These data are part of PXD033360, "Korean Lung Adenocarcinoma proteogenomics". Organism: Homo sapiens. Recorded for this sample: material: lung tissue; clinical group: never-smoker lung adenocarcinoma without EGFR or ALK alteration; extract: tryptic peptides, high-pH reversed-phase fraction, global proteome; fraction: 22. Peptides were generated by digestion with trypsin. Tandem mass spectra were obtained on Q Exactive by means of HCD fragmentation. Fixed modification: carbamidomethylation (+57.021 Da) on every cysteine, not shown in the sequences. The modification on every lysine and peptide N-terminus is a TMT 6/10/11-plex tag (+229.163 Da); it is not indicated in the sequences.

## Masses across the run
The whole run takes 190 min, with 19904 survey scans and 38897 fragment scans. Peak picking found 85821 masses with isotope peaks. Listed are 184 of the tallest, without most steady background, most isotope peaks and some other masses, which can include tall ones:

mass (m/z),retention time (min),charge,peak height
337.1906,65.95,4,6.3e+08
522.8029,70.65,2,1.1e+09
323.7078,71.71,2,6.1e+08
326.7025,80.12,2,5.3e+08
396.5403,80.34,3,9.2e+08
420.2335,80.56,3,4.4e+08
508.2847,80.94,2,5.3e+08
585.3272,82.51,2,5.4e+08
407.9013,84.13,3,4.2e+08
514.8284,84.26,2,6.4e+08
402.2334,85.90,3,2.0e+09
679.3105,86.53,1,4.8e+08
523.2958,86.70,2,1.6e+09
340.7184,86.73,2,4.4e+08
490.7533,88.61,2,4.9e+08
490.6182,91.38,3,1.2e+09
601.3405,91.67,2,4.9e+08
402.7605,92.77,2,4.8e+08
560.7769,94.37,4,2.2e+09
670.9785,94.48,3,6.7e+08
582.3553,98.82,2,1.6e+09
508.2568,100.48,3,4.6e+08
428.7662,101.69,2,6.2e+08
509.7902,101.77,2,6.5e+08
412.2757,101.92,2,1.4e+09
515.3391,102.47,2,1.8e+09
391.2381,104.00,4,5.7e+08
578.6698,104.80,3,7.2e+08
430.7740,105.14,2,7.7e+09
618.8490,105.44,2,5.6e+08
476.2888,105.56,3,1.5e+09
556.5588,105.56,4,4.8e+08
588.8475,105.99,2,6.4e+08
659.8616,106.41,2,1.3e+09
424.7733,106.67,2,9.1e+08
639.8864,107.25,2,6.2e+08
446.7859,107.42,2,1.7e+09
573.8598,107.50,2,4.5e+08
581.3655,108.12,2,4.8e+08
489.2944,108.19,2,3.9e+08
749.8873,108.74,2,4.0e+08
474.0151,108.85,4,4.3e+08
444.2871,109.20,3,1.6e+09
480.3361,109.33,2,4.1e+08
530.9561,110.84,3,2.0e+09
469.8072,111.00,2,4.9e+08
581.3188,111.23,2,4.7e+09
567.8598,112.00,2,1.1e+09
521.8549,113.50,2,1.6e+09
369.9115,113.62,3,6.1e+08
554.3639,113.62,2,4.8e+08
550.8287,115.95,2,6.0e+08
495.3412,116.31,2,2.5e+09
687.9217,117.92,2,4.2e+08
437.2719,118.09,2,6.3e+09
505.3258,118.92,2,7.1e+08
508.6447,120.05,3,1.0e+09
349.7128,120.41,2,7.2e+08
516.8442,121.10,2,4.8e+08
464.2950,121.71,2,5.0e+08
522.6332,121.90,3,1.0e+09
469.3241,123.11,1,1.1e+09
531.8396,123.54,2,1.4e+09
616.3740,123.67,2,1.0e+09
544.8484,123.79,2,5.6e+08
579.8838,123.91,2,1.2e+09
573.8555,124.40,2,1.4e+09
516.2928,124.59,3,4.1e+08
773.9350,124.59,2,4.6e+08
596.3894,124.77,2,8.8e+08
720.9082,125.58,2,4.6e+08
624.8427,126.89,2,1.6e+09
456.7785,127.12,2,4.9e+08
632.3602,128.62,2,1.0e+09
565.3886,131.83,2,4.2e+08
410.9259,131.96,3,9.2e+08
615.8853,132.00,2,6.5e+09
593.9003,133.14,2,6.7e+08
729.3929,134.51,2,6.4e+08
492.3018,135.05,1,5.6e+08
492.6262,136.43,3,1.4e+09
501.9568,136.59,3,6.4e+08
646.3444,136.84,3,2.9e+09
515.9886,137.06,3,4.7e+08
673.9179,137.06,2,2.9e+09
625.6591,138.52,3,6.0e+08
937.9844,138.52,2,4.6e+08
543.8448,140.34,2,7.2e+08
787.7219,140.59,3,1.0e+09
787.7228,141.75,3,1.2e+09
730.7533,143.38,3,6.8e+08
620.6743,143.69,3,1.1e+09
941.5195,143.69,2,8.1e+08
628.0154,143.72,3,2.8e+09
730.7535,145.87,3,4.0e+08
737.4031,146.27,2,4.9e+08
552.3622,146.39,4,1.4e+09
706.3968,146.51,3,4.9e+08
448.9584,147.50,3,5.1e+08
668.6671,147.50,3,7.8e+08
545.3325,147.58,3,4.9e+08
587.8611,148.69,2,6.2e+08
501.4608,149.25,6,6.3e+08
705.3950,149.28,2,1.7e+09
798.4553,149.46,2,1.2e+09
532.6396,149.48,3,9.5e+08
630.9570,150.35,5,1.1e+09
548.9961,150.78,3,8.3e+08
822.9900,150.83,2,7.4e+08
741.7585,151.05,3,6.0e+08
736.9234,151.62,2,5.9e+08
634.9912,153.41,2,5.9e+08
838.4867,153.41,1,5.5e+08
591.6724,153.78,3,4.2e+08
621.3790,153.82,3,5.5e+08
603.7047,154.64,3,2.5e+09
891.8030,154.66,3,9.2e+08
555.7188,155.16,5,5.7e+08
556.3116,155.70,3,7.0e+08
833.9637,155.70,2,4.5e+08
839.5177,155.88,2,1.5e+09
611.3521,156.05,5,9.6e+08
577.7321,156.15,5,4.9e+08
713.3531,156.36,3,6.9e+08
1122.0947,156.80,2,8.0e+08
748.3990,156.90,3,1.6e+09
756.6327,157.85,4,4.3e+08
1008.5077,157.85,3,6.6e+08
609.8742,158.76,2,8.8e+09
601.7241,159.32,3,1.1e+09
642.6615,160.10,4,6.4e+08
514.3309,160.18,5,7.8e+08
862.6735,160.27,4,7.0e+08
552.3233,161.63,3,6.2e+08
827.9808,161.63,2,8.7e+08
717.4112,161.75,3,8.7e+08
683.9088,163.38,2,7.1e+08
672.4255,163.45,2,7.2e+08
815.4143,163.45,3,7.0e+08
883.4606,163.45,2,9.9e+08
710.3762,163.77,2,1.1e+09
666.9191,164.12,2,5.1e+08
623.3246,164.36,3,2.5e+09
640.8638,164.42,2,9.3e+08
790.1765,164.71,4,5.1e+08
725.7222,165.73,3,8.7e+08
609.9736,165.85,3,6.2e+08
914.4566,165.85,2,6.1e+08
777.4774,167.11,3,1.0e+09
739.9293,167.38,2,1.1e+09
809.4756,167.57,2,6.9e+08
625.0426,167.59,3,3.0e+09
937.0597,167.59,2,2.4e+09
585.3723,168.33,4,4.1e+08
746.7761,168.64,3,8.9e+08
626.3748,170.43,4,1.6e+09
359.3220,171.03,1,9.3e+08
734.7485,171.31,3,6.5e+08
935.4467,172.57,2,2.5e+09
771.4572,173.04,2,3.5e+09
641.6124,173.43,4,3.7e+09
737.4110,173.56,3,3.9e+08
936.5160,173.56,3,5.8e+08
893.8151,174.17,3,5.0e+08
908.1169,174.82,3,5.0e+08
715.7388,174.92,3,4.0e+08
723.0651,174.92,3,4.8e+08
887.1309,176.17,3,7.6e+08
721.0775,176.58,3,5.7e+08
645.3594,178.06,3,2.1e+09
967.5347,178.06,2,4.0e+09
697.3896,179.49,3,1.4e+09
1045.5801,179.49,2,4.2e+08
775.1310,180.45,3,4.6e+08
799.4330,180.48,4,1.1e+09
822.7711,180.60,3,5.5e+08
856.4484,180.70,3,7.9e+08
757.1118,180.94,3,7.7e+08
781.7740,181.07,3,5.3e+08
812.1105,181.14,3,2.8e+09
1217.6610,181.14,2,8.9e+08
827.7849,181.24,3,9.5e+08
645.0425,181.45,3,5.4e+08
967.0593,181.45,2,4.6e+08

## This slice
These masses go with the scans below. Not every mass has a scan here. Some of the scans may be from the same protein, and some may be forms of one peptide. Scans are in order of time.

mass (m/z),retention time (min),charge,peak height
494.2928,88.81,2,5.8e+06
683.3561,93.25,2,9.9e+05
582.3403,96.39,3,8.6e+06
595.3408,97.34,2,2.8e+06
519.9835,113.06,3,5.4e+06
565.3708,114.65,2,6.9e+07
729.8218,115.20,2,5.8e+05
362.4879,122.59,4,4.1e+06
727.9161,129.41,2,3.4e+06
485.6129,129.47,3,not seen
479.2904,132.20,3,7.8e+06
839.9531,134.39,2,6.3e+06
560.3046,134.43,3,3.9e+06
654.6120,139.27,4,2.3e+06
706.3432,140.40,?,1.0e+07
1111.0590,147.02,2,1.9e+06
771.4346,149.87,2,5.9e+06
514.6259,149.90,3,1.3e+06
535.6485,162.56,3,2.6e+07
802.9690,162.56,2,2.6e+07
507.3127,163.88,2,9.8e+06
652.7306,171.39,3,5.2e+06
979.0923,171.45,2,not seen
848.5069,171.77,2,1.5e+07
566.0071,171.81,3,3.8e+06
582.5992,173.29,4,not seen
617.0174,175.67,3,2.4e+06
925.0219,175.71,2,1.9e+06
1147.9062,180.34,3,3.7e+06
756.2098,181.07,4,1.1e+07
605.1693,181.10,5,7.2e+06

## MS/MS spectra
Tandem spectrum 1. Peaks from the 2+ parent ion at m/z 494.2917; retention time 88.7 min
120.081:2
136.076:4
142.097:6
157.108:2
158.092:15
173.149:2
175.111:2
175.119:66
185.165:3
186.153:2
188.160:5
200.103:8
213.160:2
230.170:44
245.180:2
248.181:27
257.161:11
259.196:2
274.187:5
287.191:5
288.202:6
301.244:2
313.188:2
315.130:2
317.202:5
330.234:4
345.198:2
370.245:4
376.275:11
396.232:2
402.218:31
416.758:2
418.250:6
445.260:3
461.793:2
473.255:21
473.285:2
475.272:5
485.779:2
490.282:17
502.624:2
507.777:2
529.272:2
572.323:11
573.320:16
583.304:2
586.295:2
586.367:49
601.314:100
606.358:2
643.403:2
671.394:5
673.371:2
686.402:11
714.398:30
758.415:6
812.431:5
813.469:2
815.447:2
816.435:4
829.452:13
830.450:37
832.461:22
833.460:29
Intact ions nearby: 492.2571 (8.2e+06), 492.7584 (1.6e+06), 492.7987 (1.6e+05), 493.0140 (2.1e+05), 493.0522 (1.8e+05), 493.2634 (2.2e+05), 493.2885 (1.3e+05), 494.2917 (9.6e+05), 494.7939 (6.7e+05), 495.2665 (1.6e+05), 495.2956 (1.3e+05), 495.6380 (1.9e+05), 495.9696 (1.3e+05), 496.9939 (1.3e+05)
Fragment matches: y1+ +R at 175.12 | y2+ +V at 274.19 | y5+ +AQI at 586.37 | b1+ +G at 287.19 | b2+ +D at 402.22 | b3+ +A at 473.26 | b4+ +Q at 601.31 | b5+ +I at 714.40 | b6+ +V at 813.47 | y1-H2O+ at 157.11 | y1-NH3+ at 158.09 | y2-NH3+ at 257.16 | y3-NH3+ at 370.25 | b4-H2O+ at 583.30 | a1+ at 259.20 | a3+ at 445.26 | a4+ at 573.32 | a5+ at 686.40 | p-NH3++ at 485.78 | internal IV-CO at 185.17 | internal AQ at 200.10 | internal IV at 213.16 | internal AQI at 313.19 | internal DAQ at 315.13 | cleaved tag at 230.17
Ranked matches:
1) GDAQIVR (0.98)
Protein: Ankyrin repeat and SAM domain-containing protein 1A (ANKS1A, Q92625)

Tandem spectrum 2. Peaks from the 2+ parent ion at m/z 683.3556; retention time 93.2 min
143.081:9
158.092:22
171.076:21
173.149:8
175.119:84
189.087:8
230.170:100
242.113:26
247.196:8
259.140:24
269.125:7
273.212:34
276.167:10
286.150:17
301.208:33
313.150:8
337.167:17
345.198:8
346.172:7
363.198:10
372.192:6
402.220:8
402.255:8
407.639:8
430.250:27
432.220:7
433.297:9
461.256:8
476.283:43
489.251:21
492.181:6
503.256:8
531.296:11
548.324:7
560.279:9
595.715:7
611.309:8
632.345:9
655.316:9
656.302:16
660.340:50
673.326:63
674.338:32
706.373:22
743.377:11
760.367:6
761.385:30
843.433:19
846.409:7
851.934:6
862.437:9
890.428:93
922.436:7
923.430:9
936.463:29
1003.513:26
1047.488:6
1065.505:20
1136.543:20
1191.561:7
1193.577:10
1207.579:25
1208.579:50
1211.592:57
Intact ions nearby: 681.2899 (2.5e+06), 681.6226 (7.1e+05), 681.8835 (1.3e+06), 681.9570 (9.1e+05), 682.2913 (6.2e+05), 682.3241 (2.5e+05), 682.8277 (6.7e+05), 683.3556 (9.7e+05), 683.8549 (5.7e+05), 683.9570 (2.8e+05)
Fragment matches: y1+ +R at 175.12 | y2+ +T at 276.17 | y3+ +S at 363.20 | y4+ +I at 476.28 | y6+ +TE at 706.37 | y8+ +TE at 936.46 | y9+ +E at 1065.51 | b1+ +A at 301.21 | b2+ +E at 430.25 | b3+ +T at 531.30 | b4+ +E at 660.34 | b5+ +T at 761.39 | b6+ +E at 890.43 | b7+ +I at 1003.51 | y1-NH3+ at 158.09 | y2-NH3+ at 259.14 | y3-NH3+ at 346.17 | y9-H2O+ at 1047.49 | b5-H2O+ at 743.38 | a1+ at 273.21 | a2+ at 402.26 | a4+ at 632.35 | a6+ at 862.44 | internal ST-H2O at 171.08 | internal ST at 189.09 | cleaved tag at 230.17
Ranked matches:
1) AETETEISTR (0.99)
Protein: TRAF3-interacting protein 1 (TRAF3IP1, Q8TDR0)

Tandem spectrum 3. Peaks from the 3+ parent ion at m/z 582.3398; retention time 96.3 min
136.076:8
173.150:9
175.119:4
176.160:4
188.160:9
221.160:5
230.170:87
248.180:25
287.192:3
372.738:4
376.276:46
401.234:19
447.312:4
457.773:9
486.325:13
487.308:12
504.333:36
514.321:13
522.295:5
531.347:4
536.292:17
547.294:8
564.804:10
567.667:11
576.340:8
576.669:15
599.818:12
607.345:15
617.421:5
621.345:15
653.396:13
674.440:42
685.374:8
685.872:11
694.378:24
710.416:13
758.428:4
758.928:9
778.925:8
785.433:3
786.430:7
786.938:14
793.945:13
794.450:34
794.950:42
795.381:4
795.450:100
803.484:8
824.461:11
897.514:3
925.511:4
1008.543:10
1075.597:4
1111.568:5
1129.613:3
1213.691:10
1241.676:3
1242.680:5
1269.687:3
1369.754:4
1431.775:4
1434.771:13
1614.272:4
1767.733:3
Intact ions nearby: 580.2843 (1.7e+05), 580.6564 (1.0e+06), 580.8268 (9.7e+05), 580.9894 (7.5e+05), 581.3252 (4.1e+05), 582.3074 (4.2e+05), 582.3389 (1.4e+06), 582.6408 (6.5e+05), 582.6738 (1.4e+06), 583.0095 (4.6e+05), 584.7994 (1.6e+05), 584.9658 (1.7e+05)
Fragment matches: y1+ +K at 376.28 | y2+ +Q at 504.33 | y3+ +L at 617.42 | y4+ +G at 674.44 | y5+ +E at 803.48 | y8+ +GNT at 1075.60 | b1+ +G at 287.19 | b2+ +N at 401.23 | b3+ +L at 514.32 | b8++ at 536.29 | b9++ +G at 564.80 | b10+ +L at 1241.68 | b10++ at 621.35 | b11+ +Q at 1369.75 | b11++ at 685.37 | y2-NH3+ at 487.31 | y9-H2O+ at 1213.69 | y9-H2O++ at 607.35 | b4-NH3+ at 653.40 | b5-NH3+ at 710.42 | b6-NH3+ at 824.46 | b7-NH3+ at 925.51 | b9-NH3+ at 1111.57 | a3+ at 486.33 | p-H2O+++ at 576.34 | p-NH3+++ at 576.67 | cleaved tag at 230.17 | b11++ 13C at 685.87 | b10+ 13C at 1242.68
Ranked matches:
1) GNLRGNTEGLQK (0.99)
Protein: Apolipoprotein A-IV (APOA4, P06727)

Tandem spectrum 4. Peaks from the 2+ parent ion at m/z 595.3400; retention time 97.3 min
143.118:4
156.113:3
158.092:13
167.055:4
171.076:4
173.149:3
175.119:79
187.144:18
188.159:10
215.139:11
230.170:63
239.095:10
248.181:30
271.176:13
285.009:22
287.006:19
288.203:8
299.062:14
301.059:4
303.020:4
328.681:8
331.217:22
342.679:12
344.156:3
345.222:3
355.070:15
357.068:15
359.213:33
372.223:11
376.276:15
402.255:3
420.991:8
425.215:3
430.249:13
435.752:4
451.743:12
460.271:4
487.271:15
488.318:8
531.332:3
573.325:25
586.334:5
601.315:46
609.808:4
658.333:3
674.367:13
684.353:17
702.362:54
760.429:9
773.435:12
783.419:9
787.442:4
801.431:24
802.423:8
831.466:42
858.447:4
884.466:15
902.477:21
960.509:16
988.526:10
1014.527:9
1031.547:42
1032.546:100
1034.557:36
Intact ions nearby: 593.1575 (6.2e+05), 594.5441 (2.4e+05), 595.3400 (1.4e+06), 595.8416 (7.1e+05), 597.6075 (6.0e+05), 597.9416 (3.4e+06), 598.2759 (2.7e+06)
Fragment matches: y1+ +R at 175.12 | y2+ +L at 288.20 | y4+ +VT at 488.32 | y7+ +GNT at 760.43 | y8+ +A at 831.47 | b1+ +E at 359.21 | b2+ +A at 430.25 | b3+ +G at 487.27 | b4+ +N at 601.32 | b5+ +T at 702.36 | b6+ +V at 801.43 | b7+ +T at 902.48 | y1-NH3+ at 158.09 | y2-NH3+ at 271.18 | y3-NH3+ at 372.22 | b5-H2O+ at 684.35 | b6-H2O+ at 783.42 | b7-H2O+ at 884.47 | a1+ at 331.22 | a2+ at 402.26 | a5+ at 674.37 | a6+ at 773.44 | p-H2O++ at 586.33 | internal TL-CO at 187.14 | internal TL at 215.14 | internal AGNT at 344.16 | cleaved tag at 230.17
Ranked matches:
1) EAGNTVTLR (0.99)
Protein: Membrane-associated guanylate kinase, WW and PDZ domain-containing protein 1 (MAGI1, Q96QZ7)

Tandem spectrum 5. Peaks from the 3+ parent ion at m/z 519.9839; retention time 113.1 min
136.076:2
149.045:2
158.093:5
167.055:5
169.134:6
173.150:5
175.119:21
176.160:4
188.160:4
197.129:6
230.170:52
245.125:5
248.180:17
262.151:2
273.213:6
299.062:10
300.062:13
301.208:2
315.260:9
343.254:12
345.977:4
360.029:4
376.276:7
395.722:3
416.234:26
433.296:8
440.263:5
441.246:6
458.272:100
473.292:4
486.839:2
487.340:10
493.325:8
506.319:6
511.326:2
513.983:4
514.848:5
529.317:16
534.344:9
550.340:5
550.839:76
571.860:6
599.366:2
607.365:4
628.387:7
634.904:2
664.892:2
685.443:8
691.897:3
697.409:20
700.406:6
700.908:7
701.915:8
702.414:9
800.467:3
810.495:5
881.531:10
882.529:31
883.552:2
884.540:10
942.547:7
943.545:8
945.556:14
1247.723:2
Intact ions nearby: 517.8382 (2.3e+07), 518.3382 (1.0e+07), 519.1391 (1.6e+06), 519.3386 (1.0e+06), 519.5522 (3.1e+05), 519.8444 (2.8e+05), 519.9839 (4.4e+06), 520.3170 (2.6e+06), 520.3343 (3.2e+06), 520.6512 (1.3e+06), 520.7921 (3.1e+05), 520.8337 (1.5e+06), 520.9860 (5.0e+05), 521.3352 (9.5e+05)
Fragment matches: y1+ +R at 175.12 | y2+ +S at 262.15 | y4+ +PV at 458.27 | y8++ at 571.86 | b1+ +A at 301.21 | b2+ +D at 416.23 | b3+ +I at 529.32 | b4+ +V at 628.39 | b5++ +K at 493.33 | b6++ +D at 550.84 | b7++ +P at 599.37 | y1-NH3+ at 158.09 | y2-NH3+ at 245.13 | y4-H2O+ at 440.26 | y4-NH3+ at 441.25 | a1+ at 273.21 | p-H2O+++ at 513.98 | internal PV-CO at 169.13 | internal PV at 197.13 | internal KD at 473.29 | internal DIVK at 685.44 | cleaved tag at 230.17
Ranked matches:
1) ADIVKDPVSR (0.99)
Protein: Casein kinase II subunit alpha (CSNK2A1, P68400) (or a close relative)

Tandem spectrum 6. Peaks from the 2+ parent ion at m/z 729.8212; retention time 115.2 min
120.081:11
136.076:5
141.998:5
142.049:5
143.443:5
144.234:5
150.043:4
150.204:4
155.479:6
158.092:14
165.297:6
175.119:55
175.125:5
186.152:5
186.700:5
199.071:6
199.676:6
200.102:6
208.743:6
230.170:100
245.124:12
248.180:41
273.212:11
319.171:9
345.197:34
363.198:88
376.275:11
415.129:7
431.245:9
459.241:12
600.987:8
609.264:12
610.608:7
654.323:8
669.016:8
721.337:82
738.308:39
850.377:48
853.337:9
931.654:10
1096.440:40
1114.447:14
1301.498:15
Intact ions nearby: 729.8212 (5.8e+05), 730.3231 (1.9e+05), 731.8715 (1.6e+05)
Fragment matches: y1+ +R at 175.12 | y3+ +TS at 363.20 | y5+ +MD at 609.26 | y6+ +E at 738.31 | y7+ +D at 853.34 | y9+ +NF at 1114.45 | b1+ +D at 345.20 | b2+ +N at 459.24 | b4+ +FD at 721.34 | b5+ +E at 850.38 | b7+ +MD at 1096.44 | y1-NH3+ at 158.09 | y2-NH3+ at 245.12 | a2+ at 431.25 | immonium F at 120.08 | cleaved tag at 230.17
Ranked matches:
1) DNFDEMDTSR (0.99)
Protein: Tubulin gamma-1 chain (TUBG1, P23258)

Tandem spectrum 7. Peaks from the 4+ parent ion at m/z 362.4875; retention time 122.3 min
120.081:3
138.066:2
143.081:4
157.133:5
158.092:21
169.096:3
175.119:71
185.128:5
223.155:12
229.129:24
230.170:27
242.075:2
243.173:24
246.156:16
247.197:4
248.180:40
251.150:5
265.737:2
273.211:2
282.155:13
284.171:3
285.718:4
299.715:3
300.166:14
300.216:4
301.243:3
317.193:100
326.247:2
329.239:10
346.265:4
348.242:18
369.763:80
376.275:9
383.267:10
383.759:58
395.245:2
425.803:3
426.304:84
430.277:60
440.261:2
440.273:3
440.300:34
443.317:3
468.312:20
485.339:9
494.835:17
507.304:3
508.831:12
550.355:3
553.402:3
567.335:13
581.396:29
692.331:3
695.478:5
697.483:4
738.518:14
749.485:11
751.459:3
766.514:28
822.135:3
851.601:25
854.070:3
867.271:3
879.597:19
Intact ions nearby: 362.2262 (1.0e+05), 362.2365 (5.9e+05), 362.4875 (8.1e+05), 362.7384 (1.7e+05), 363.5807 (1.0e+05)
Fragment matches: y1+ +R at 175.12 | y2+ +A at 246.16 | y3+ +A at 317.19 | y4+ +I at 430.28 | y5+ +H at 567.34 | y5++ at 284.17 | y7+ +AL at 751.46 | b1+ +V at 329.24 | b2+ +R at 485.34 | b2++ at 243.17 | b3++ +L at 299.72 | b4+ +P at 695.48 | b4++ at 348.24 | b5+ +A at 766.51 | b5++ at 383.76 | b6+ +L at 879.60 | b6++ at 440.30 | b7++ +H at 508.83 | y1-NH3+ at 158.09 | y2-NH3+ at 229.13 | y3-NH3+ at 300.17 | b2-NH3+ at 468.31 | b3-NH3+ at 581.40 | b5-NH3+ at 749.49 | a1+ at 301.24 | a5+ at 738.52 | a6+ at 851.60 | internal AA at 143.08 | internal AL-CO at 157.13 | internal PA at 169.10 | internal AL at 185.13 | internal LH-CO at 223.16 | internal LH at 251.15 | cleaved tag at 230.17 | b3++ 13C at 300.22
Ranked matches:
1) VRLPALHIAAR isolated at M+1 (0.99)
Protein: Ankyrin-1 (ANK1, P16157) (or a close relative)

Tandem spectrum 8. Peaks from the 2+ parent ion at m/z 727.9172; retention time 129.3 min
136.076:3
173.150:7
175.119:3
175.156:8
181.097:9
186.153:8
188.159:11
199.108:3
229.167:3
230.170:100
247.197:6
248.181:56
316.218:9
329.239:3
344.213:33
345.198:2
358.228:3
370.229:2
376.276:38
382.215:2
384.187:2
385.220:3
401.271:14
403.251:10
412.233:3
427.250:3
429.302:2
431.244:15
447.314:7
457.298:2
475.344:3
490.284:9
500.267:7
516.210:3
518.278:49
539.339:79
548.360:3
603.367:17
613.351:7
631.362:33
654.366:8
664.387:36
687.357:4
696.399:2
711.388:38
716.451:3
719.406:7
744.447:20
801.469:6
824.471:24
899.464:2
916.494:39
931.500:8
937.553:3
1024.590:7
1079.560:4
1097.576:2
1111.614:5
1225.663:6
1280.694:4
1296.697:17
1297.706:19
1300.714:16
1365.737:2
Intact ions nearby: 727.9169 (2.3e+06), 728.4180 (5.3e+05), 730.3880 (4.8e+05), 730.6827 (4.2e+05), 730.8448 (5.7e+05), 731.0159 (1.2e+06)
Fragment matches: y1+ +K at 376.28 | y2+ +Y at 539.34 | y3+ +D at 654.37 | y4+ +G at 711.39 | y5+ +I at 824.47 | y6+ +I at 937.55 | y7+ +S at 1024.59 | y8+ +S at 1111.61 | b1+ +N at 344.21 | b2+ +S at 431.24 | b3+ +S at 518.28 | b4+ +I at 631.36 | b5+ +I at 744.45 | b6+ +G at 801.47 | b7+ +D at 916.49 | b8+ +Y at 1079.56 | b3-H2O+ at 500.27 | b4-H2O+ at 613.35 | b7-NH3+ at 899.46 | a1+ at 316.22 | a2+ at 403.25 | a3+ at 490.28 | a4+ at 603.37 | a5+ at 716.45 | p-NH3++ at 719.41 | immonium Y at 136.08 | cleaved tag at 230.17
Ranked matches:
1) NSSIIGDYK (0.99)
Protein: Rab GTPase-activating protein 1 (RABGAP1, Q9Y3P9)

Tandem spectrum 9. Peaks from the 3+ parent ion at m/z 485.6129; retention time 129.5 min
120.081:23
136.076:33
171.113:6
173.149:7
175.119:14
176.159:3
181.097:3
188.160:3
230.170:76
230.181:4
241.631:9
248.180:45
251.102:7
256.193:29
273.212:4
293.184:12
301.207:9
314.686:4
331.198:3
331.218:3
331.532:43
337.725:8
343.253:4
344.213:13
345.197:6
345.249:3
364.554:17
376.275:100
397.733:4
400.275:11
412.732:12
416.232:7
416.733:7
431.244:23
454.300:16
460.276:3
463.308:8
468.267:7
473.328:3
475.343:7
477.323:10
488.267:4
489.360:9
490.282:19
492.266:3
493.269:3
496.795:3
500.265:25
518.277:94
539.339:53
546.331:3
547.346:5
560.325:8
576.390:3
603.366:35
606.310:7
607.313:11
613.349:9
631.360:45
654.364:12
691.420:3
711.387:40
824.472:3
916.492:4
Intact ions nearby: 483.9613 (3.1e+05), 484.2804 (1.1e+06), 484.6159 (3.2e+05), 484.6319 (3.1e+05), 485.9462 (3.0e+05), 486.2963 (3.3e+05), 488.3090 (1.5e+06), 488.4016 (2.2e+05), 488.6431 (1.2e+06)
The same neutral mass as scan 8, in a different charge state and at about the same time. The peaks in common include that scan's b3+, b4+, b7+, y1+, y2+, y3+, y4+ and y5+.
Fragment matches: y1+ +K at 376.28 | y2+ +Y at 539.34 | y3+ +D at 654.36 | y4+ +G at 711.39 | y5+ +I at 824.47 | b1+ +N at 344.21 | b2+ +S at 431.24 | b3+ +S at 518.28 | b4+ +I at 631.36 | b7+ +IGD at 916.49 | y6-H2O++ at 460.28 | b3-H2O+ at 500.27 | b4-H2O+ at 613.35 | a3+ at 490.28 | a4+ at 603.37 | internal IG at 171.11 | immonium Y at 136.08 | cleaved tag at 230.17
Ranked matches:
1) NSSIIGDYK (0.99)
Protein: Rab GTPase-activating protein 1 (RABGAP1, Q9Y3P9)

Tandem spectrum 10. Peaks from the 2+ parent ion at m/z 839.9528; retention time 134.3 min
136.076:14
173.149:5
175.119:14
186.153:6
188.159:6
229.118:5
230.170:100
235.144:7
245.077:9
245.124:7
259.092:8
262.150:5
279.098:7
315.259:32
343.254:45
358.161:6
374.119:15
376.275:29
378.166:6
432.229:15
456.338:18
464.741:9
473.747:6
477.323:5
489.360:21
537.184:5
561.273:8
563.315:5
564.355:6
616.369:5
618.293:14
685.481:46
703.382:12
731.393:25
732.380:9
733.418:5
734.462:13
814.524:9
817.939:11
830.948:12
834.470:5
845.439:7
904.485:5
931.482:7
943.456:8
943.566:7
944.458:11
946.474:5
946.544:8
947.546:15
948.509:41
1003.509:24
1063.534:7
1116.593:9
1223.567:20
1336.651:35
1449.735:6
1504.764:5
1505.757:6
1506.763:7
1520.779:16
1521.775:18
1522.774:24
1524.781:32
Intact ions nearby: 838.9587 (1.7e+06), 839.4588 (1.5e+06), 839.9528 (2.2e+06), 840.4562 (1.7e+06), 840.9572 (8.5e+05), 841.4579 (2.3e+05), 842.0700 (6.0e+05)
Fragment matches: y1+ +R at 175.12 | y2+ +S at 262.15 | y5+ +TTV at 563.32 | y7+ +GI at 733.42 | y8+ +T at 834.47 | y9+ +N at 948.51 | y10+ +D at 1063.53 | y11+ +C at 1223.57 | y12+ +I at 1336.65 | b1+ +I at 343.25 | b2+ +I at 456.34 | b3+ +C at 616.37 | b4+ +D at 731.39 | b5+ +N at 845.44 | b7+ +TG at 1003.51 | b8+ +I at 1116.59 | y2-NH3+ at 245.12 | y9-NH3+ at 931.48 | a1+ at 315.26 | p-H2O++ at 830.95 | cleaved tag at 230.17
Ranked matches:
1) IICDNTGITTVSR (0.99)
Protein: Eosinophil peroxidase (EPX, P11678)

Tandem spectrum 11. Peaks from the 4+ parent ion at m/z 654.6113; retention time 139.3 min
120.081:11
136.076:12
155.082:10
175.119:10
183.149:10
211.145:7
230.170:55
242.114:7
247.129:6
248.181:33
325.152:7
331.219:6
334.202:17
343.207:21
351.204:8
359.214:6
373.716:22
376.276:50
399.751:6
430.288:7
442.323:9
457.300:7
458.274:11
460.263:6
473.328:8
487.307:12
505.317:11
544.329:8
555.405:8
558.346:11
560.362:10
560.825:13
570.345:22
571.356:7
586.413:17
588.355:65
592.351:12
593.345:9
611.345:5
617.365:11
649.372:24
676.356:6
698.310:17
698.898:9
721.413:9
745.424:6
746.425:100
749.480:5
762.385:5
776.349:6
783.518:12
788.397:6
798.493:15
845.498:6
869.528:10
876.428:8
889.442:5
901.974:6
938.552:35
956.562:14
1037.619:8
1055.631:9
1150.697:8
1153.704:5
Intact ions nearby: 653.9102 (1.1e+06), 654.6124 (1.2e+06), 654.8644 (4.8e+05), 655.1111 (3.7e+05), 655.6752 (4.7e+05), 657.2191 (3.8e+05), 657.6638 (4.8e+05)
Fragment matches: y1+ +K at 376.28 | y2+ +E at 505.32 | y3+ +S at 592.35 | y4+ +G at 649.37 | y5+ +P at 746.43 | y5++ at 373.72 | y6+ +V at 845.50 | b1+ +T at 331.22 | b2+ +V at 430.29 | b3+ +G at 487.31 | b4+ +T at 588.36 | b6+ +PI at 798.49 | b7+ +A at 869.53 | b8+ +S at 956.56 | b9+ +V at 1055.63 | b4-H2O+ at 570.35 | b8-H2O+ at 938.55 | b9-H2O+ at 1037.62 | a4+ at 560.36 | internal PG at 155.08 | internal PI-CO at 183.15 | internal PI at 211.15 | internal PGS at 242.11 | cleaved tag at 230.17
Ranked matches:
1) TVGTPIASVPGSTNTGTVPGSEK (0.99)
Protein: 26S proteasome non-ATPase regulatory subunit 1 (PSMD1, Q99460)
Probably mixed in: NLTYPLK, 2+, precursor 653.91. Ions: b2+ at 457.30 | b3+ at 558.35 | y3+ at 586.41 | b4+ at 721.41 | y4+ at 749.48

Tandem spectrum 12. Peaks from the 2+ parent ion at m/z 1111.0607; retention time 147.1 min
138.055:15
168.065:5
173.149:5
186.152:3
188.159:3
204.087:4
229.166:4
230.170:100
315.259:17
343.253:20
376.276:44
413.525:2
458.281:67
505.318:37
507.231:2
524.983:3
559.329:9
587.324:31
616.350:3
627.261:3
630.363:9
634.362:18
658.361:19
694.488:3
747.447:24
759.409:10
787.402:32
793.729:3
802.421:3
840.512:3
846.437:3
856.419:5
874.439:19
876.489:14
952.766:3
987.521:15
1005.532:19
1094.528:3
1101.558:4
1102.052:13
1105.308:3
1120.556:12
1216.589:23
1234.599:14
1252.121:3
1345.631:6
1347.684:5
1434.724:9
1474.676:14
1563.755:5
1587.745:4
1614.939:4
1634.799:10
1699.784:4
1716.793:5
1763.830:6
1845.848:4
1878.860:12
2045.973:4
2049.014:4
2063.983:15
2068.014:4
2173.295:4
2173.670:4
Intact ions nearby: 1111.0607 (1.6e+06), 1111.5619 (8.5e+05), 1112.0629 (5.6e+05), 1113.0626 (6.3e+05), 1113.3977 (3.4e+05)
Fragment matches: y1+ +K at 376.28 | y2+ +E at 505.32 | y3+ +E at 634.36 | y4+ +L at 747.45 | y5+ +E at 876.49 | y6+ +E at 1005.53 | y7+ +D at 1120.56 | y8+ +N at 1234.60 | y9+ +L at 1347.68 | y10+ +S at 1434.72 | y11+ +E at 1563.76 | y12+ +A at 1634.80 | y13+ +E at 1763.83 | y14+ +D at 1878.86 | b1+ +I at 343.25 | b2+ +D at 458.28 | b3+ +E at 587.32 | b4+ +A at 658.36 | b5+ +E at 787.40 | b6+ +S at 874.44 | b7+ +L at 987.52 | b8+ +N at 1101.56 | b9+ +D at 1216.59 | b10+ +E at 1345.63 | b11+ +E at 1474.68 | b12+ +L at 1587.75 | b13+ +E at 1716.79 | b14+ +E at 1845.85 | y3-H2O+ at 616.35 | b6-H2O+ at 856.42 | b13-NH3+ at 1699.78 | a1+ at 315.26 | a3+ at 559.33 | a4+ at 630.36 | a5+ at 759.41 | a6+ at 846.44 | p-H2O++ at 1102.05 | cleaved tag at 230.17
Ranked matches:
1) IDEAESLNDEELEEK (0.99)
Protein: SWI/SNF-related matrix-associated actin-dependent regulator of chromatin subfamily A member 5 (SMARCA5, O60264)

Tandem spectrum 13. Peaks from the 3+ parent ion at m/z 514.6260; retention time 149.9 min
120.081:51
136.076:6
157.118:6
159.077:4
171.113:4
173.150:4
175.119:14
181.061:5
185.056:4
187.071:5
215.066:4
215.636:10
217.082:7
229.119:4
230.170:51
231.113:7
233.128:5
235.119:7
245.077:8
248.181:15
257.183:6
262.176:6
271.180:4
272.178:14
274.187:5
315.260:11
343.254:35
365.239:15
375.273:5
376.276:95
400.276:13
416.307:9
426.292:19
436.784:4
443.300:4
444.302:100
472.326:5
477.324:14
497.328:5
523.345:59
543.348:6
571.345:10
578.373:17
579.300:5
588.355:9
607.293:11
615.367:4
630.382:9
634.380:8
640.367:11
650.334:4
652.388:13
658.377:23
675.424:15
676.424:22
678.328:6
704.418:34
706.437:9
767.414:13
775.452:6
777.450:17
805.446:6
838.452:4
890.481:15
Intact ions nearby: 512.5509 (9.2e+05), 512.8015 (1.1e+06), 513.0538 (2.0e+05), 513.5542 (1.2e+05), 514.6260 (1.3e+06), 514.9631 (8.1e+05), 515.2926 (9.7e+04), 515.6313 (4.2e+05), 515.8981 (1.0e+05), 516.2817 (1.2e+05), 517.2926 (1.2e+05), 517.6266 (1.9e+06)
Fragment matches: y1+ +K at 376.28 | y2+ +F at 523.35 | y2++ at 262.18 | y3+ +E at 652.39 | y4+ +D at 767.41 | y5+ +A at 838.45 | b1+ +L at 343.25 | b2+ +T at 444.30 | b4+ +PY at 704.42 | b5+ +A at 775.45 | b6+ +D at 890.48 | y3-H2O+ at 634.38 | b2-H2O+ at 426.29 | a1+ at 315.26 | a2+ at 416.31 | a4+ at 676.42 | internal AD-CO at 159.08 | internal AD at 187.07 | internal DE-CO at 217.08 | internal DE at 245.08 | immonium F at 120.08 | immonium Y at 136.08 | cleaved tag at 230.17
Ranked matches:
1) LTPYADEFK (0.99)
Protein: Apolipoprotein A-IV (APOA4, P06727)

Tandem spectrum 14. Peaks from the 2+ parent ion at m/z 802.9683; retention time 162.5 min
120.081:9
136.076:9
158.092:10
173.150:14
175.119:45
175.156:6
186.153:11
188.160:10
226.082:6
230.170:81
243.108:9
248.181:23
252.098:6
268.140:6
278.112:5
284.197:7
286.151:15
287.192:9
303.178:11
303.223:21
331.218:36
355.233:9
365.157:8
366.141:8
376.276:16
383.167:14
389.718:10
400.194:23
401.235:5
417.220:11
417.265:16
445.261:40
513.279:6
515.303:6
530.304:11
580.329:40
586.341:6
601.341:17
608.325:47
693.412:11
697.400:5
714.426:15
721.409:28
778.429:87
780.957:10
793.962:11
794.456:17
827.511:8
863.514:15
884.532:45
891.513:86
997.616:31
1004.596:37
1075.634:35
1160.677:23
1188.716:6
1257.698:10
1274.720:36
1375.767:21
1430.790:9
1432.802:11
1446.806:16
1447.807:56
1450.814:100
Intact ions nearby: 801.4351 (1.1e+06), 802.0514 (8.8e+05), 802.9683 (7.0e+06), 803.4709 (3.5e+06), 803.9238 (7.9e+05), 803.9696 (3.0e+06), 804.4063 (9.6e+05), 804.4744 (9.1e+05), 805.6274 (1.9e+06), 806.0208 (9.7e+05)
Fragment matches: y1+ +R at 175.12 | y2+ +Q at 303.18 | y3+ +N at 417.22 | y4+ +I at 530.30 | y5+ +A at 601.34 | y6+ +L at 714.43 | y7+ +L at 827.51 | y8+ +G at 884.53 | y9+ +L at 997.62 | y10+ +Y at 1160.68 | y11+ +N at 1274.72 | b1+ +T at 331.22 | b2+ +N at 445.26 | b3+ +Y at 608.33 | b4+ +L at 721.41 | b5+ +G at 778.43 | b6+ +L at 891.51 | b7+ +L at 1004.60 | b8+ +A at 1075.63 | b9+ +I at 1188.72 | y1-NH3+ at 158.09 | y2-NH3+ at 286.15 | y3-NH3+ at 400.19 | y4-NH3+ at 513.28 | y6-NH3+ at 697.40 | y11-NH3+ at 1257.70 | a1+ at 303.22 | a2+ at 417.27 | a3+ at 580.33 | a4+ at 693.41 | a6+ at 863.51 | p-H2O++ at 793.96 | p-NH3++ at 794.46 | internal NQ at 243.11 | internal NY at 278.11 | internal LGL at 284.20 | internal GLLA at 355.23 | immonium Y at 136.08 | cleaved tag at 230.17
Ranked matches:
1) TNYLGLLAINQR (0.99)
Protein: Eosinophil peroxidase (EPX, P11678)

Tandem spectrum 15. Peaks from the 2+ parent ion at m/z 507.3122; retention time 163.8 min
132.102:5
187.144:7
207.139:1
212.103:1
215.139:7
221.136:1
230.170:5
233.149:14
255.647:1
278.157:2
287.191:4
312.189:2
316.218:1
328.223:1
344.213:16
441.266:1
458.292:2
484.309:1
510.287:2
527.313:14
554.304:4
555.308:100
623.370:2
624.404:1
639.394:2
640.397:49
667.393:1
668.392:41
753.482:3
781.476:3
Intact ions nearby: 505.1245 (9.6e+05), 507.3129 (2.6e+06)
Fragment matches: y1+ +L at 132.10 | y2+ +T at 233.15 | b1+ +G at 287.19 | b2+ +G at 344.21 | b3+ +P at 441.27 | b4+ +N at 555.31 | b5+ +I at 668.39 | b6+ +I at 781.48 | y2-H2O+ at 215.14 | y3-H2O+ at 328.22 | a2+ at 316.22 | a4+ at 527.31 | a5+ at 640.40 | a6+ at 753.48 | internal PN at 212.10 | cleaved tag at 230.17
Ranked matches:
1) GGPNIITL (0.99)
Protein: Casein kinase II subunit alpha (CSNK2A1, P68400) (or a close relative)

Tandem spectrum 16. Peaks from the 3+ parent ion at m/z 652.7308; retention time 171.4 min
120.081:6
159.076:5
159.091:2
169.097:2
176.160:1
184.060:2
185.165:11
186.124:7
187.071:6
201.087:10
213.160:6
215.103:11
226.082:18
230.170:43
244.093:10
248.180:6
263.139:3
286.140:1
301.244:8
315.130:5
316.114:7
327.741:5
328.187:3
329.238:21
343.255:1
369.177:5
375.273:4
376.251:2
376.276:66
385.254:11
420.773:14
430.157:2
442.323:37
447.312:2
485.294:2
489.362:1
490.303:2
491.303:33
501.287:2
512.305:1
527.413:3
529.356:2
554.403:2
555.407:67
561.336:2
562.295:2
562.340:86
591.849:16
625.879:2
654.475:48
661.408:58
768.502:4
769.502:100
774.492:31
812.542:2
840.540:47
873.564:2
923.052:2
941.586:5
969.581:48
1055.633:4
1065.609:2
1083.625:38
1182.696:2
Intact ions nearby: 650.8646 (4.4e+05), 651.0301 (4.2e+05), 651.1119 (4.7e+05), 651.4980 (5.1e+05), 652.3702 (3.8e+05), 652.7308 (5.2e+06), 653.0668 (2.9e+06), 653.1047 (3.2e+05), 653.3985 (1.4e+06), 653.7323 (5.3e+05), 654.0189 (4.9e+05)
Fragment matches: y1+ +K at 376.28 | y2+ +D at 491.30 | y3+ +A at 562.34 | y4+ +V at 661.41 | y5+ +L at 774.49 | y6+ +V at 873.56 | b1+ +V at 329.24 | b2+ +I at 442.32 | b3+ +I at 555.41 | b4+ +V at 654.48 | b5+ +D at 769.50 | b6+ +A at 840.54 | b7+ +E at 969.58 | b8+ +N at 1083.63 | b9+ +V at 1182.70 | b8-H2O+ at 1065.61 | a1+ at 301.24 | a3+ at 527.41 | a6+ at 812.54 | a7+ at 941.59 | a8+ at 1055.63 | internal DA-CO at 159.08 | internal IV-CO at 185.17 | internal DA at 187.07 | internal AE at 201.09 | internal IV at 213.16 | internal VD at 215.10 | internal EN-H2O at 226.08 | internal EN at 244.09 | internal VDA at 286.14 | internal AEN at 315.13 | internal DAE at 316.11 | internal IVD at 328.19 | internal DAEN at 430.16 | cleaved tag at 230.17
Ranked matches:
1) VIIVDAENVLVADK (0.99)
Protein: Divergent protein kinase domain 2A (DIPK2A, Q8NDZ4)

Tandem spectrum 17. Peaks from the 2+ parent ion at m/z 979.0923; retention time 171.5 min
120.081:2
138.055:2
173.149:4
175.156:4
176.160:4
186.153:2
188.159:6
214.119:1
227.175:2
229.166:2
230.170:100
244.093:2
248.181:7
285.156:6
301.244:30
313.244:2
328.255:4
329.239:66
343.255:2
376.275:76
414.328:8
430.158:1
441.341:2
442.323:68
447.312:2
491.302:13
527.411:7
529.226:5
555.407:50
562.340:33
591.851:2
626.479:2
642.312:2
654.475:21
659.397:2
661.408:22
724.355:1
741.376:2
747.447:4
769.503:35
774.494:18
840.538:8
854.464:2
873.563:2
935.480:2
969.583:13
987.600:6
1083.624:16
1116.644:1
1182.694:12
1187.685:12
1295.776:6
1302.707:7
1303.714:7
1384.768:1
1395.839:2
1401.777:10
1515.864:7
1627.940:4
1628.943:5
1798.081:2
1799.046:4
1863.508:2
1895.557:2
Fragment matches: y1+ +K at 376.28 | y2+ +D at 491.30 | y3+ +A at 562.34 | y4+ +V at 661.41 | y5+ +L at 774.49 | y6+ +V at 873.56 | y7+ +N at 987.60 | y8+ +E at 1116.64 | y9+ +A at 1187.69 | y10+ +D at 1302.71 | y11+ +V at 1401.78 | y13+ +II at 1627.94 | b1+ +V at 329.24 | b2+ +I at 442.32 | b3+ +I at 555.41 | b4+ +V at 654.48 | b5+ +D at 769.50 | b6+ +A at 840.54 | b7+ +E at 969.58 | b8+ +N at 1083.62 | b9+ +V at 1182.69 | b10+ +L at 1295.78 | a1+ at 301.24 | a2+ at 414.33 | a3+ at 527.41 | a4+ at 626.48 | internal NV at 214.12 | internal II at 227.18 | internal EN at 244.09 | internal DAEN at 430.16 | cleaved tag at 230.17 | y10+ 13C at 1303.71 | y13+ 13C at 1628.94
Ranked matches:
1) VIIVDAENVLVADK isolated at M+1 (0.99)
Protein: Divergent protein kinase domain 2A (DIPK2A, Q8NDZ4)

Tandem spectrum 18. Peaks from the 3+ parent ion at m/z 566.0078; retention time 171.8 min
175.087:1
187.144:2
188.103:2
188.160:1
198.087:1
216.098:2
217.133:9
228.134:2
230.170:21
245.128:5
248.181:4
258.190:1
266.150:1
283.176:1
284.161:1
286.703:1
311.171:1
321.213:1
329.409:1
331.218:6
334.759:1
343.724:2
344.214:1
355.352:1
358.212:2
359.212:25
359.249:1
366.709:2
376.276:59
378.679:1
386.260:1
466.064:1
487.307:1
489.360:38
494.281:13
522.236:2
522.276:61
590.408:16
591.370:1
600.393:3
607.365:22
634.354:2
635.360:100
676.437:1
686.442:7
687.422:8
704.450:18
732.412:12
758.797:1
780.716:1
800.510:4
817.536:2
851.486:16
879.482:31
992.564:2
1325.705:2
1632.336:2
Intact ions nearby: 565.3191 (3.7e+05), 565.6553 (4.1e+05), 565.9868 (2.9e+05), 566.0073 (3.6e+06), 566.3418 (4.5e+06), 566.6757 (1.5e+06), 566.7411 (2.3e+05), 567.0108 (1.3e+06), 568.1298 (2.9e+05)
Fragment matches: y1+ +K at 376.28 | y2+ +L at 489.36 | y3+ +T at 590.41 | y4+ +N at 704.45 | y5+ +L at 817.54 | b1+ +E at 359.21 | b2+ +Y at 522.28 | b3+ +L at 635.36 | b4+ +P at 732.41 | b5+ +F at 879.48 | b6+ +L at 992.56 | y1-NH3+ at 359.25 | y3-H2O++ at 286.70 | y4-H2O+ at 686.44 | y4-NH3+ at 687.42 | y4-H2O++ at 343.72 | y4-NH3++ at 344.21 | y5-NH3+ at 800.51 | a1+ at 331.22 | a2+ at 494.28 | a3+ at 607.37 | a5+ at 851.49 | internal NT-CO at 188.10 | internal NT-H2O at 198.09 | internal NT at 216.10 | internal PF-CO at 217.13 | internal LN at 228.13 | internal PF at 245.13 | internal LPF at 358.21 | cleaved tag at 230.17
Ranked matches:
1) EYLPFLNTLK (0.99)
Protein: Elongator complex protein 1 (ELP1, O95163)

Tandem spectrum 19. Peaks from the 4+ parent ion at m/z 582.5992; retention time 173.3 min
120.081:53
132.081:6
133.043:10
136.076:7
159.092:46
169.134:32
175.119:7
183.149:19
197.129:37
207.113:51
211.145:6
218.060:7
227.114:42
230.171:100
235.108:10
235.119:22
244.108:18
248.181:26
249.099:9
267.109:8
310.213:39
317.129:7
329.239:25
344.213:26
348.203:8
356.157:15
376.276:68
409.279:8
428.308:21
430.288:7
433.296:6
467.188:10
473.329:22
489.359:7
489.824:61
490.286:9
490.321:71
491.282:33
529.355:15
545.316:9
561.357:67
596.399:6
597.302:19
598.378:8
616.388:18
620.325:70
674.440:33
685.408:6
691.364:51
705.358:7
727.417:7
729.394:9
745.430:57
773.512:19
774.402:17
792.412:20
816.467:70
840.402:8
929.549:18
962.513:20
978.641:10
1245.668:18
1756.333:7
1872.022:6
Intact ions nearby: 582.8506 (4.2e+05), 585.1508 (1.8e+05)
Fragment matches: y1+ +K at 376.28 | y2+ +N at 490.32 | y3+ +A at 561.36 | y4+ +L at 674.44 | y5+ +V at 773.51 | b1+ +V at 329.24 | b2+ +V at 428.31 | b3+ +T at 529.36 | b4+ +S at 616.39 | b5+ +E at 745.43 | b6+ +A at 816.47 | b7+ +L at 929.55 | b10+ +CGV at 1245.67 | b4-H2O+ at 598.38 | b5-H2O+ at 727.42 | internal PVL at 310.21 | internal CGV at 317.13 | internal VPVL at 409.28 | immonium C(cam) at 133.04 | cleaved tag at 230.17
Ranked matches:
1) VVTSEALCGVPVLVLANK (0.99)
Protein: ADP-ribosylation factor-related protein 1 (ARFRP1, Q13795)

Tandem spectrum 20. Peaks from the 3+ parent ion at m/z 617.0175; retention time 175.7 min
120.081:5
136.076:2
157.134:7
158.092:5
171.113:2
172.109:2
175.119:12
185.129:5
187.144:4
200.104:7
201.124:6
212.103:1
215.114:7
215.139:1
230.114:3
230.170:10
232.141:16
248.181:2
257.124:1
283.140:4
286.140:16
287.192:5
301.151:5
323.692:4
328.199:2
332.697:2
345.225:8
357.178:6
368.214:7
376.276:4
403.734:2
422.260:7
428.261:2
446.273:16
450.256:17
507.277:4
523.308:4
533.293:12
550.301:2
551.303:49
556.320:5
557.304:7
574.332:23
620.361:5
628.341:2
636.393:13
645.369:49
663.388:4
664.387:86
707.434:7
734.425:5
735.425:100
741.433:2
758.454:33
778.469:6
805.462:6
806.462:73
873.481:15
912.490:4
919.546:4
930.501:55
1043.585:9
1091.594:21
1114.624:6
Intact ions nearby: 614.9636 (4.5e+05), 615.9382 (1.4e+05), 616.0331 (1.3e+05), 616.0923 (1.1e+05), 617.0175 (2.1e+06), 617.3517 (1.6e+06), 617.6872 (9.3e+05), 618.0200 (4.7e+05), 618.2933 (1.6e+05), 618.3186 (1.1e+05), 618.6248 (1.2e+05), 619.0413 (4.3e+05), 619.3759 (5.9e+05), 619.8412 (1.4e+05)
Fragment matches: y1+ +R at 175.12 | y2+ +G at 232.14 | y3+ +L at 345.23 | y4+ +T at 446.27 | y5+ +Q at 574.33 | y6+ +A at 645.37 | y7+ +L at 758.45 | y8+ +D at 873.48 | y9+ +G at 930.50 | y10+ +L at 1043.59 | y11+ +A at 1114.62 | b1+ +G at 287.19 | b2+ +Y at 450.26 | b3+ +T at 551.30 | b4+ +L at 664.39 | b5+ +A at 735.43 | b6+ +A at 806.46 | b7+ +L at 919.55 | b9+ +GD at 1091.59 | y1-NH3+ at 158.09 | y2-NH3+ at 215.11 | y3-NH3+ at 328.20 | y4-H2O+ at 428.26 | y5-H2O+ at 556.32 | y5-NH3+ at 557.30 | y6-NH3+ at 628.34 | y7-NH3+ at 741.43 | y9-H2O+ at 912.49 | b3-H2O+ at 533.29 | a2+ at 422.26 | a3+ at 523.31 | a4+ at 636.39 | a5+ at 707.43 | a6+ at 778.47 | internal LA-CO at 157.13 | internal LG at 171.11 | internal AQ-CO at 172.11 | internal LA at 185.13 | internal TL-CO at 187.14 | internal AQ at 200.10 | internal QT-H2O at 212.10 | internal TL at 215.14 | internal QT at 230.11 | internal AQT-H2O at 283.14 | internal LGD at 286.14 | internal AQT at 301.15 | internal ALGD at 357.18 | immonium Y at 136.08 | cleaved tag at 230.17
Ranked matches:
1) GYTLAALGDLAQTLGR (0.99)
Protein: Zinc finger HIT domain-containing protein 2 (ZNHIT2, Q9UHR6)

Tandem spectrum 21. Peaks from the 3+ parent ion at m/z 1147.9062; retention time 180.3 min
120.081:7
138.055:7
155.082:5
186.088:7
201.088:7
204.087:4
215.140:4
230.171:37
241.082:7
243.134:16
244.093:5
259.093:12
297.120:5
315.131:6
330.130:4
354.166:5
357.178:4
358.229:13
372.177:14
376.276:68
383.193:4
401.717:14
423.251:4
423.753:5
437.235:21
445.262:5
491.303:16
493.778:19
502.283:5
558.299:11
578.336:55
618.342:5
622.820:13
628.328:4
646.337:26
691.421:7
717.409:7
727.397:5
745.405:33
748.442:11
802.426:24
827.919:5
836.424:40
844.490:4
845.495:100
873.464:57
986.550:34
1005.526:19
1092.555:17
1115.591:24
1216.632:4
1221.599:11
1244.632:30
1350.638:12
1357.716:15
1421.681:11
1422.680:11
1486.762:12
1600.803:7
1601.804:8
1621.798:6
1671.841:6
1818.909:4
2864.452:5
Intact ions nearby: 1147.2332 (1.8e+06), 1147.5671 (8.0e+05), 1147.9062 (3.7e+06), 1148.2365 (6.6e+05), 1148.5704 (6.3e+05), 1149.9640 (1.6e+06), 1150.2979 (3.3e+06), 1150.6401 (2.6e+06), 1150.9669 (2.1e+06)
Fragment matches: y1+ +K at 376.28 | y2+ +D at 491.30 | y3+ +S at 578.34 | y4+ +I at 691.42 | y5+ +G at 748.44 | y6+ +P at 845.50 | y6++ at 423.25 | y7+ +C at 1005.53 | y8+ +S at 1092.56 | y9+ +E at 1221.60 | y10+ +E at 1350.64 | y11+ +A at 1421.68 | y13+ +SL at 1621.80 | b1+ +Q at 358.23 | b2+ +S at 445.26 | b3+ +G at 502.28 | b5+ +GS at 646.34 | b6+ +V at 745.41 | b7+ +G at 802.43 | b8+ +A at 873.46 | b9+ +L at 986.55 | b10+ +E at 1115.59 | b11+ +E at 1244.63 | b12+ +L at 1357.72 | b13+ +E at 1486.76 | b14+ +N at 1600.80 | b15+ +A at 1671.84 | b16+ +F at 1818.91 | b5-H2O+ at 628.33 | b6-H2O+ at 727.40 | a5+ at 618.34 | a6+ at 717.41 | a11+ at 1216.63 | internal PG at 155.08 | internal NA at 186.09 | internal AE at 201.09 | internal LE-CO at 215.14 | internal EE-H2O at 241.08 | internal LE at 243.13 | internal EN at 244.09 | internal EE at 259.09 | internal ENA-H2O at 297.12 | internal ENA at 315.13 | internal AEE at 330.13 | internal LEE-H2O at 354.17 | internal LEN at 357.18 | internal LEE at 372.18 | immonium F at 120.08 | cleaved tag at 230.17 | y6++ 13C at 423.75 | y11+ 13C at 1422.68 | b14+ 13C at 1601.80
Ranked matches:
1) QSGGSVGALEELENAFSLAEESCPGISDK isolated at M+2 (0.99)
Protein: Serine/threonine-protein kinase 25 (STK25, O00506)

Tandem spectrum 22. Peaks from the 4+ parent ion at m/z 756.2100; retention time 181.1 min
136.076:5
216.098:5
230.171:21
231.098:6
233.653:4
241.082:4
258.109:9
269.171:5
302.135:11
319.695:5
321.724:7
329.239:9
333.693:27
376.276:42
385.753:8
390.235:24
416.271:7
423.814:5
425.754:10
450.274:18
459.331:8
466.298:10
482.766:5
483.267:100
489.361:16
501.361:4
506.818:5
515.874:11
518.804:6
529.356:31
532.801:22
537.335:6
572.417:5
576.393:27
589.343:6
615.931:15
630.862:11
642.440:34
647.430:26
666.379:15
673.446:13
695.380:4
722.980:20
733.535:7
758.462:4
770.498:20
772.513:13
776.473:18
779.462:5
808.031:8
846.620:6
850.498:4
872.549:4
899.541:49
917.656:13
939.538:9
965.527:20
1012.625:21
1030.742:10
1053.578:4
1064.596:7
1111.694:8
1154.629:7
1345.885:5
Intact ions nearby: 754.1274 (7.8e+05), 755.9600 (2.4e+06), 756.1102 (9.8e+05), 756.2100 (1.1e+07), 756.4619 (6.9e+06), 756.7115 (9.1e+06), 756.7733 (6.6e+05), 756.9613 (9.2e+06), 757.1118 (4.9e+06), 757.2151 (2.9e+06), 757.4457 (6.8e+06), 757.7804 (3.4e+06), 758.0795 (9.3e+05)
Fragment matches: y1+ +K at 376.28 | y2+ +K at 733.54 | y3+ +I at 846.62 | y3++ at 423.81 | y4+ +A at 917.66 | y4++ at 459.33 | y5+ +L at 1030.74 | y5++ at 515.87 | y6++ +I at 572.42 | y7++ +S at 615.93 | y8+ +D at 1345.89 | y8++ at 673.45 | y9++ +V at 722.98 | y10++ +V at 772.51 | y11++ +A at 808.03 | y12++ +E at 872.55 | b1+ +V at 329.24 | b2+ +H at 466.30 | b2++ at 233.65 | b3+ +A at 537.34 | b3++ at 269.17 | b4+ +E at 666.38 | b4++ at 333.69 | b5+ +L at 779.46 | b5++ at 390.24 | b6+ +A at 850.50 | b6++ at 425.75 | b7+ +D at 965.53 | b7++ at 483.27 | b8+ +V at 1064.60 | b8++ at 532.80 | b9++ +L at 589.34 | b10-H2O++ at 630.86 | b11-H2O++ at 695.38 | internal TE at 231.10 | internal TEA at 302.14 | cleaved tag at 230.17
Ranked matches:
1) VHAELADVLTEAVVDSILAIKK (0.99)
Protein: T-complex protein 1 subunit zeta (CCT6A, P40227)

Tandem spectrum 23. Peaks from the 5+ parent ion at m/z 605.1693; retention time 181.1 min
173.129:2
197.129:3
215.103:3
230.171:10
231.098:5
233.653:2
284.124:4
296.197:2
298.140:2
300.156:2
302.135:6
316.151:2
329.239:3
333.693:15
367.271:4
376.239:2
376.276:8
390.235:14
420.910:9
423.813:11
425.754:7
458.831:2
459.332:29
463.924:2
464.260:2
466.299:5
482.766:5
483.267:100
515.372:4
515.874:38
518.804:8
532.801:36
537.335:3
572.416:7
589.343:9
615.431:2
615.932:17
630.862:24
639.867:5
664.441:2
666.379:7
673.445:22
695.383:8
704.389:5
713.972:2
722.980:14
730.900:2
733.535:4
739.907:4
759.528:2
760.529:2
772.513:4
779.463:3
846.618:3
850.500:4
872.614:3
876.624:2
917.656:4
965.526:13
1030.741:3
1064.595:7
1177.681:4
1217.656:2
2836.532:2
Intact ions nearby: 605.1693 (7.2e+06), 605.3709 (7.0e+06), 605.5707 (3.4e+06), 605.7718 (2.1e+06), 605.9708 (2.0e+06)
The same neutral mass as scan 22, in a different charge state and at about the same time. Shared peaks include that scan's y4++, y5+, y5++, y6++, y7++, y8++, y9++ and y10++.
Fragment matches: y1+ +K at 376.28 | y2+ +K at 733.54 | y2++ at 367.27 | y3+ +I at 846.62 | y3++ at 423.81 | y4+ +A at 917.66 | y4++ at 459.33 | y5+ +L at 1030.74 | y5++ at 515.87 | y6++ +I at 572.42 | y7++ +S at 615.93 | y8++ +D at 673.45 | y9++ +V at 722.98 | y10++ +V at 772.51 | b1+ +V at 329.24 | b2+ +H at 466.30 | b2++ at 233.65 | b3+ +A at 537.34 | b4+ +E at 666.38 | b4++ at 333.69 | b5+ +L at 779.46 | b5++ at 390.24 | b6+ +A at 850.50 | b6++ at 425.75 | b7+ +D at 965.53 | b7++ at 483.27 | b8+ +V at 1064.60 | b8++ at 532.80 | b9+ +L at 1177.68 | b9++ at 589.34 | b10++ +T at 639.87 | b11++ +E at 704.39 | b12++ +A at 739.91 | y8-H2O++ at 664.44 | y9-H2O++ at 713.97 | b10-H2O++ at 630.86 | b11-H2O++ at 695.38 | b12-H2O++ at 730.90 | internal DV at 215.10 | internal TE at 231.10 | internal TEA-H2O at 284.12 | internal DSI-H2O at 298.14 | internal LAD at 300.16 | internal TEA at 302.14 | internal DSI at 316.15 | cleaved tag at 230.17
Ranked matches:
1) VHAELADVLTEAVVDSILAIKK (0.99)
Protein: T-complex protein 1 subunit zeta (CCT6A, P40227)

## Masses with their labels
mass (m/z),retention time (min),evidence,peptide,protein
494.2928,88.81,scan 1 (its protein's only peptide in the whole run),GDAQIVR,ANKS1A (rests on one peptide)
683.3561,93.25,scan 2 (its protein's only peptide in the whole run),AETETEISTR,TRAF3IP1 (rests on one peptide)
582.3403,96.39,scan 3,GNLRGNTEGLQK,APOA4
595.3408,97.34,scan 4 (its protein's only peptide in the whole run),EAGNTVTLR,MAGI1 (rests on one peptide)
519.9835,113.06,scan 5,ADIVKDPVSR,CSNK2A1 (or a close relative)
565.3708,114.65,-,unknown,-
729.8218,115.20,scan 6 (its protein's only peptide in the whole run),DNFDEMDTSR,TUBG1 (rests on one peptide)
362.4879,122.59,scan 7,VRLPALHIAAR isolated at M+1,ANK1 (or a close relative)
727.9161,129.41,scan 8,NSSIIGDYK,RABGAP1
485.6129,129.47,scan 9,NSSIIGDYK,RABGAP1
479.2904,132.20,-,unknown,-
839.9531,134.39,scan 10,IICDNTGITTVSR,EPX
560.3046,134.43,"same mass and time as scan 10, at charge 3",IICDNTGITTVSR,EPX
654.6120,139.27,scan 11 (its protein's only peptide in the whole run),TVGTPIASVPGSTNTGTVPGSEK,PSMD1 (rests on one peptide)
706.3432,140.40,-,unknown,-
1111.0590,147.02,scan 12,IDEAESLNDEELEEK,SMARCA5
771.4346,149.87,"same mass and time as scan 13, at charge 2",LTPYADEFK,APOA4
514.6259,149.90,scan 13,LTPYADEFK,APOA4
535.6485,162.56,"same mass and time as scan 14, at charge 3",TNYLGLLAINQR,EPX
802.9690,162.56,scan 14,TNYLGLLAINQR,EPX
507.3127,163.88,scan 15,GGPNIITL,CSNK2A1 (or a close relative)
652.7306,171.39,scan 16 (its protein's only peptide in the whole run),VIIVDAENVLVADK,DIPK2A (rests on one peptide)
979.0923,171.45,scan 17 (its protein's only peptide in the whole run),VIIVDAENVLVADK isolated at M+1,DIPK2A (rests on one peptide)
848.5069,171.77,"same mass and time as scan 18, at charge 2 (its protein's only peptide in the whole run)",EYLPFLNTLK,ELP1 (rests on one peptide)
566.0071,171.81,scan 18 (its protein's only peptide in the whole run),EYLPFLNTLK,ELP1 (rests on one peptide)
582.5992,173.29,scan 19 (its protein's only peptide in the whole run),VVTSEALCGVPVLVLANK,ARFRP1 (rests on one peptide)
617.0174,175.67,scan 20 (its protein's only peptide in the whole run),GYTLAALGDLAQTLGR,ZNHIT2 (rests on one peptide)
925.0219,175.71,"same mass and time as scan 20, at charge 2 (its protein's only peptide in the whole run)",GYTLAALGDLAQTLGR,ZNHIT2 (rests on one peptide)
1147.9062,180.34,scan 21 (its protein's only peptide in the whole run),QSGGSVGALEELENAFSLAEESCPGISDK isolated at M+2,STK25 (rests on one peptide)
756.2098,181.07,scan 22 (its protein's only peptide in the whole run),VHAELADVLTEAVVDSILAIKK,CCT6A (rests on one peptide)
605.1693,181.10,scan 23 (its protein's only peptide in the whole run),VHAELADVLTEAVVDSILAIKK,CCT6A (rests on one peptide)

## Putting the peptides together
- Scans 3 and 13: 2 peptides of Apolipoprotein A-IV (APOA4, P06727). These scans cover residues 201-209 and 276-287 of its 396 residues.
- Scans 5 and 15: 2 peptides of Casein kinase II subunit alpha (CSNK2A1, P68400). These scans cover residues 90-107 of its 391 residues. Each could also come from a close relative.
- Scans 10 and 14: 2 peptides of Eosinophil peroxidase (EPX, P11678). These scans cover residues 329-340 and 674-686 of its 715 residues.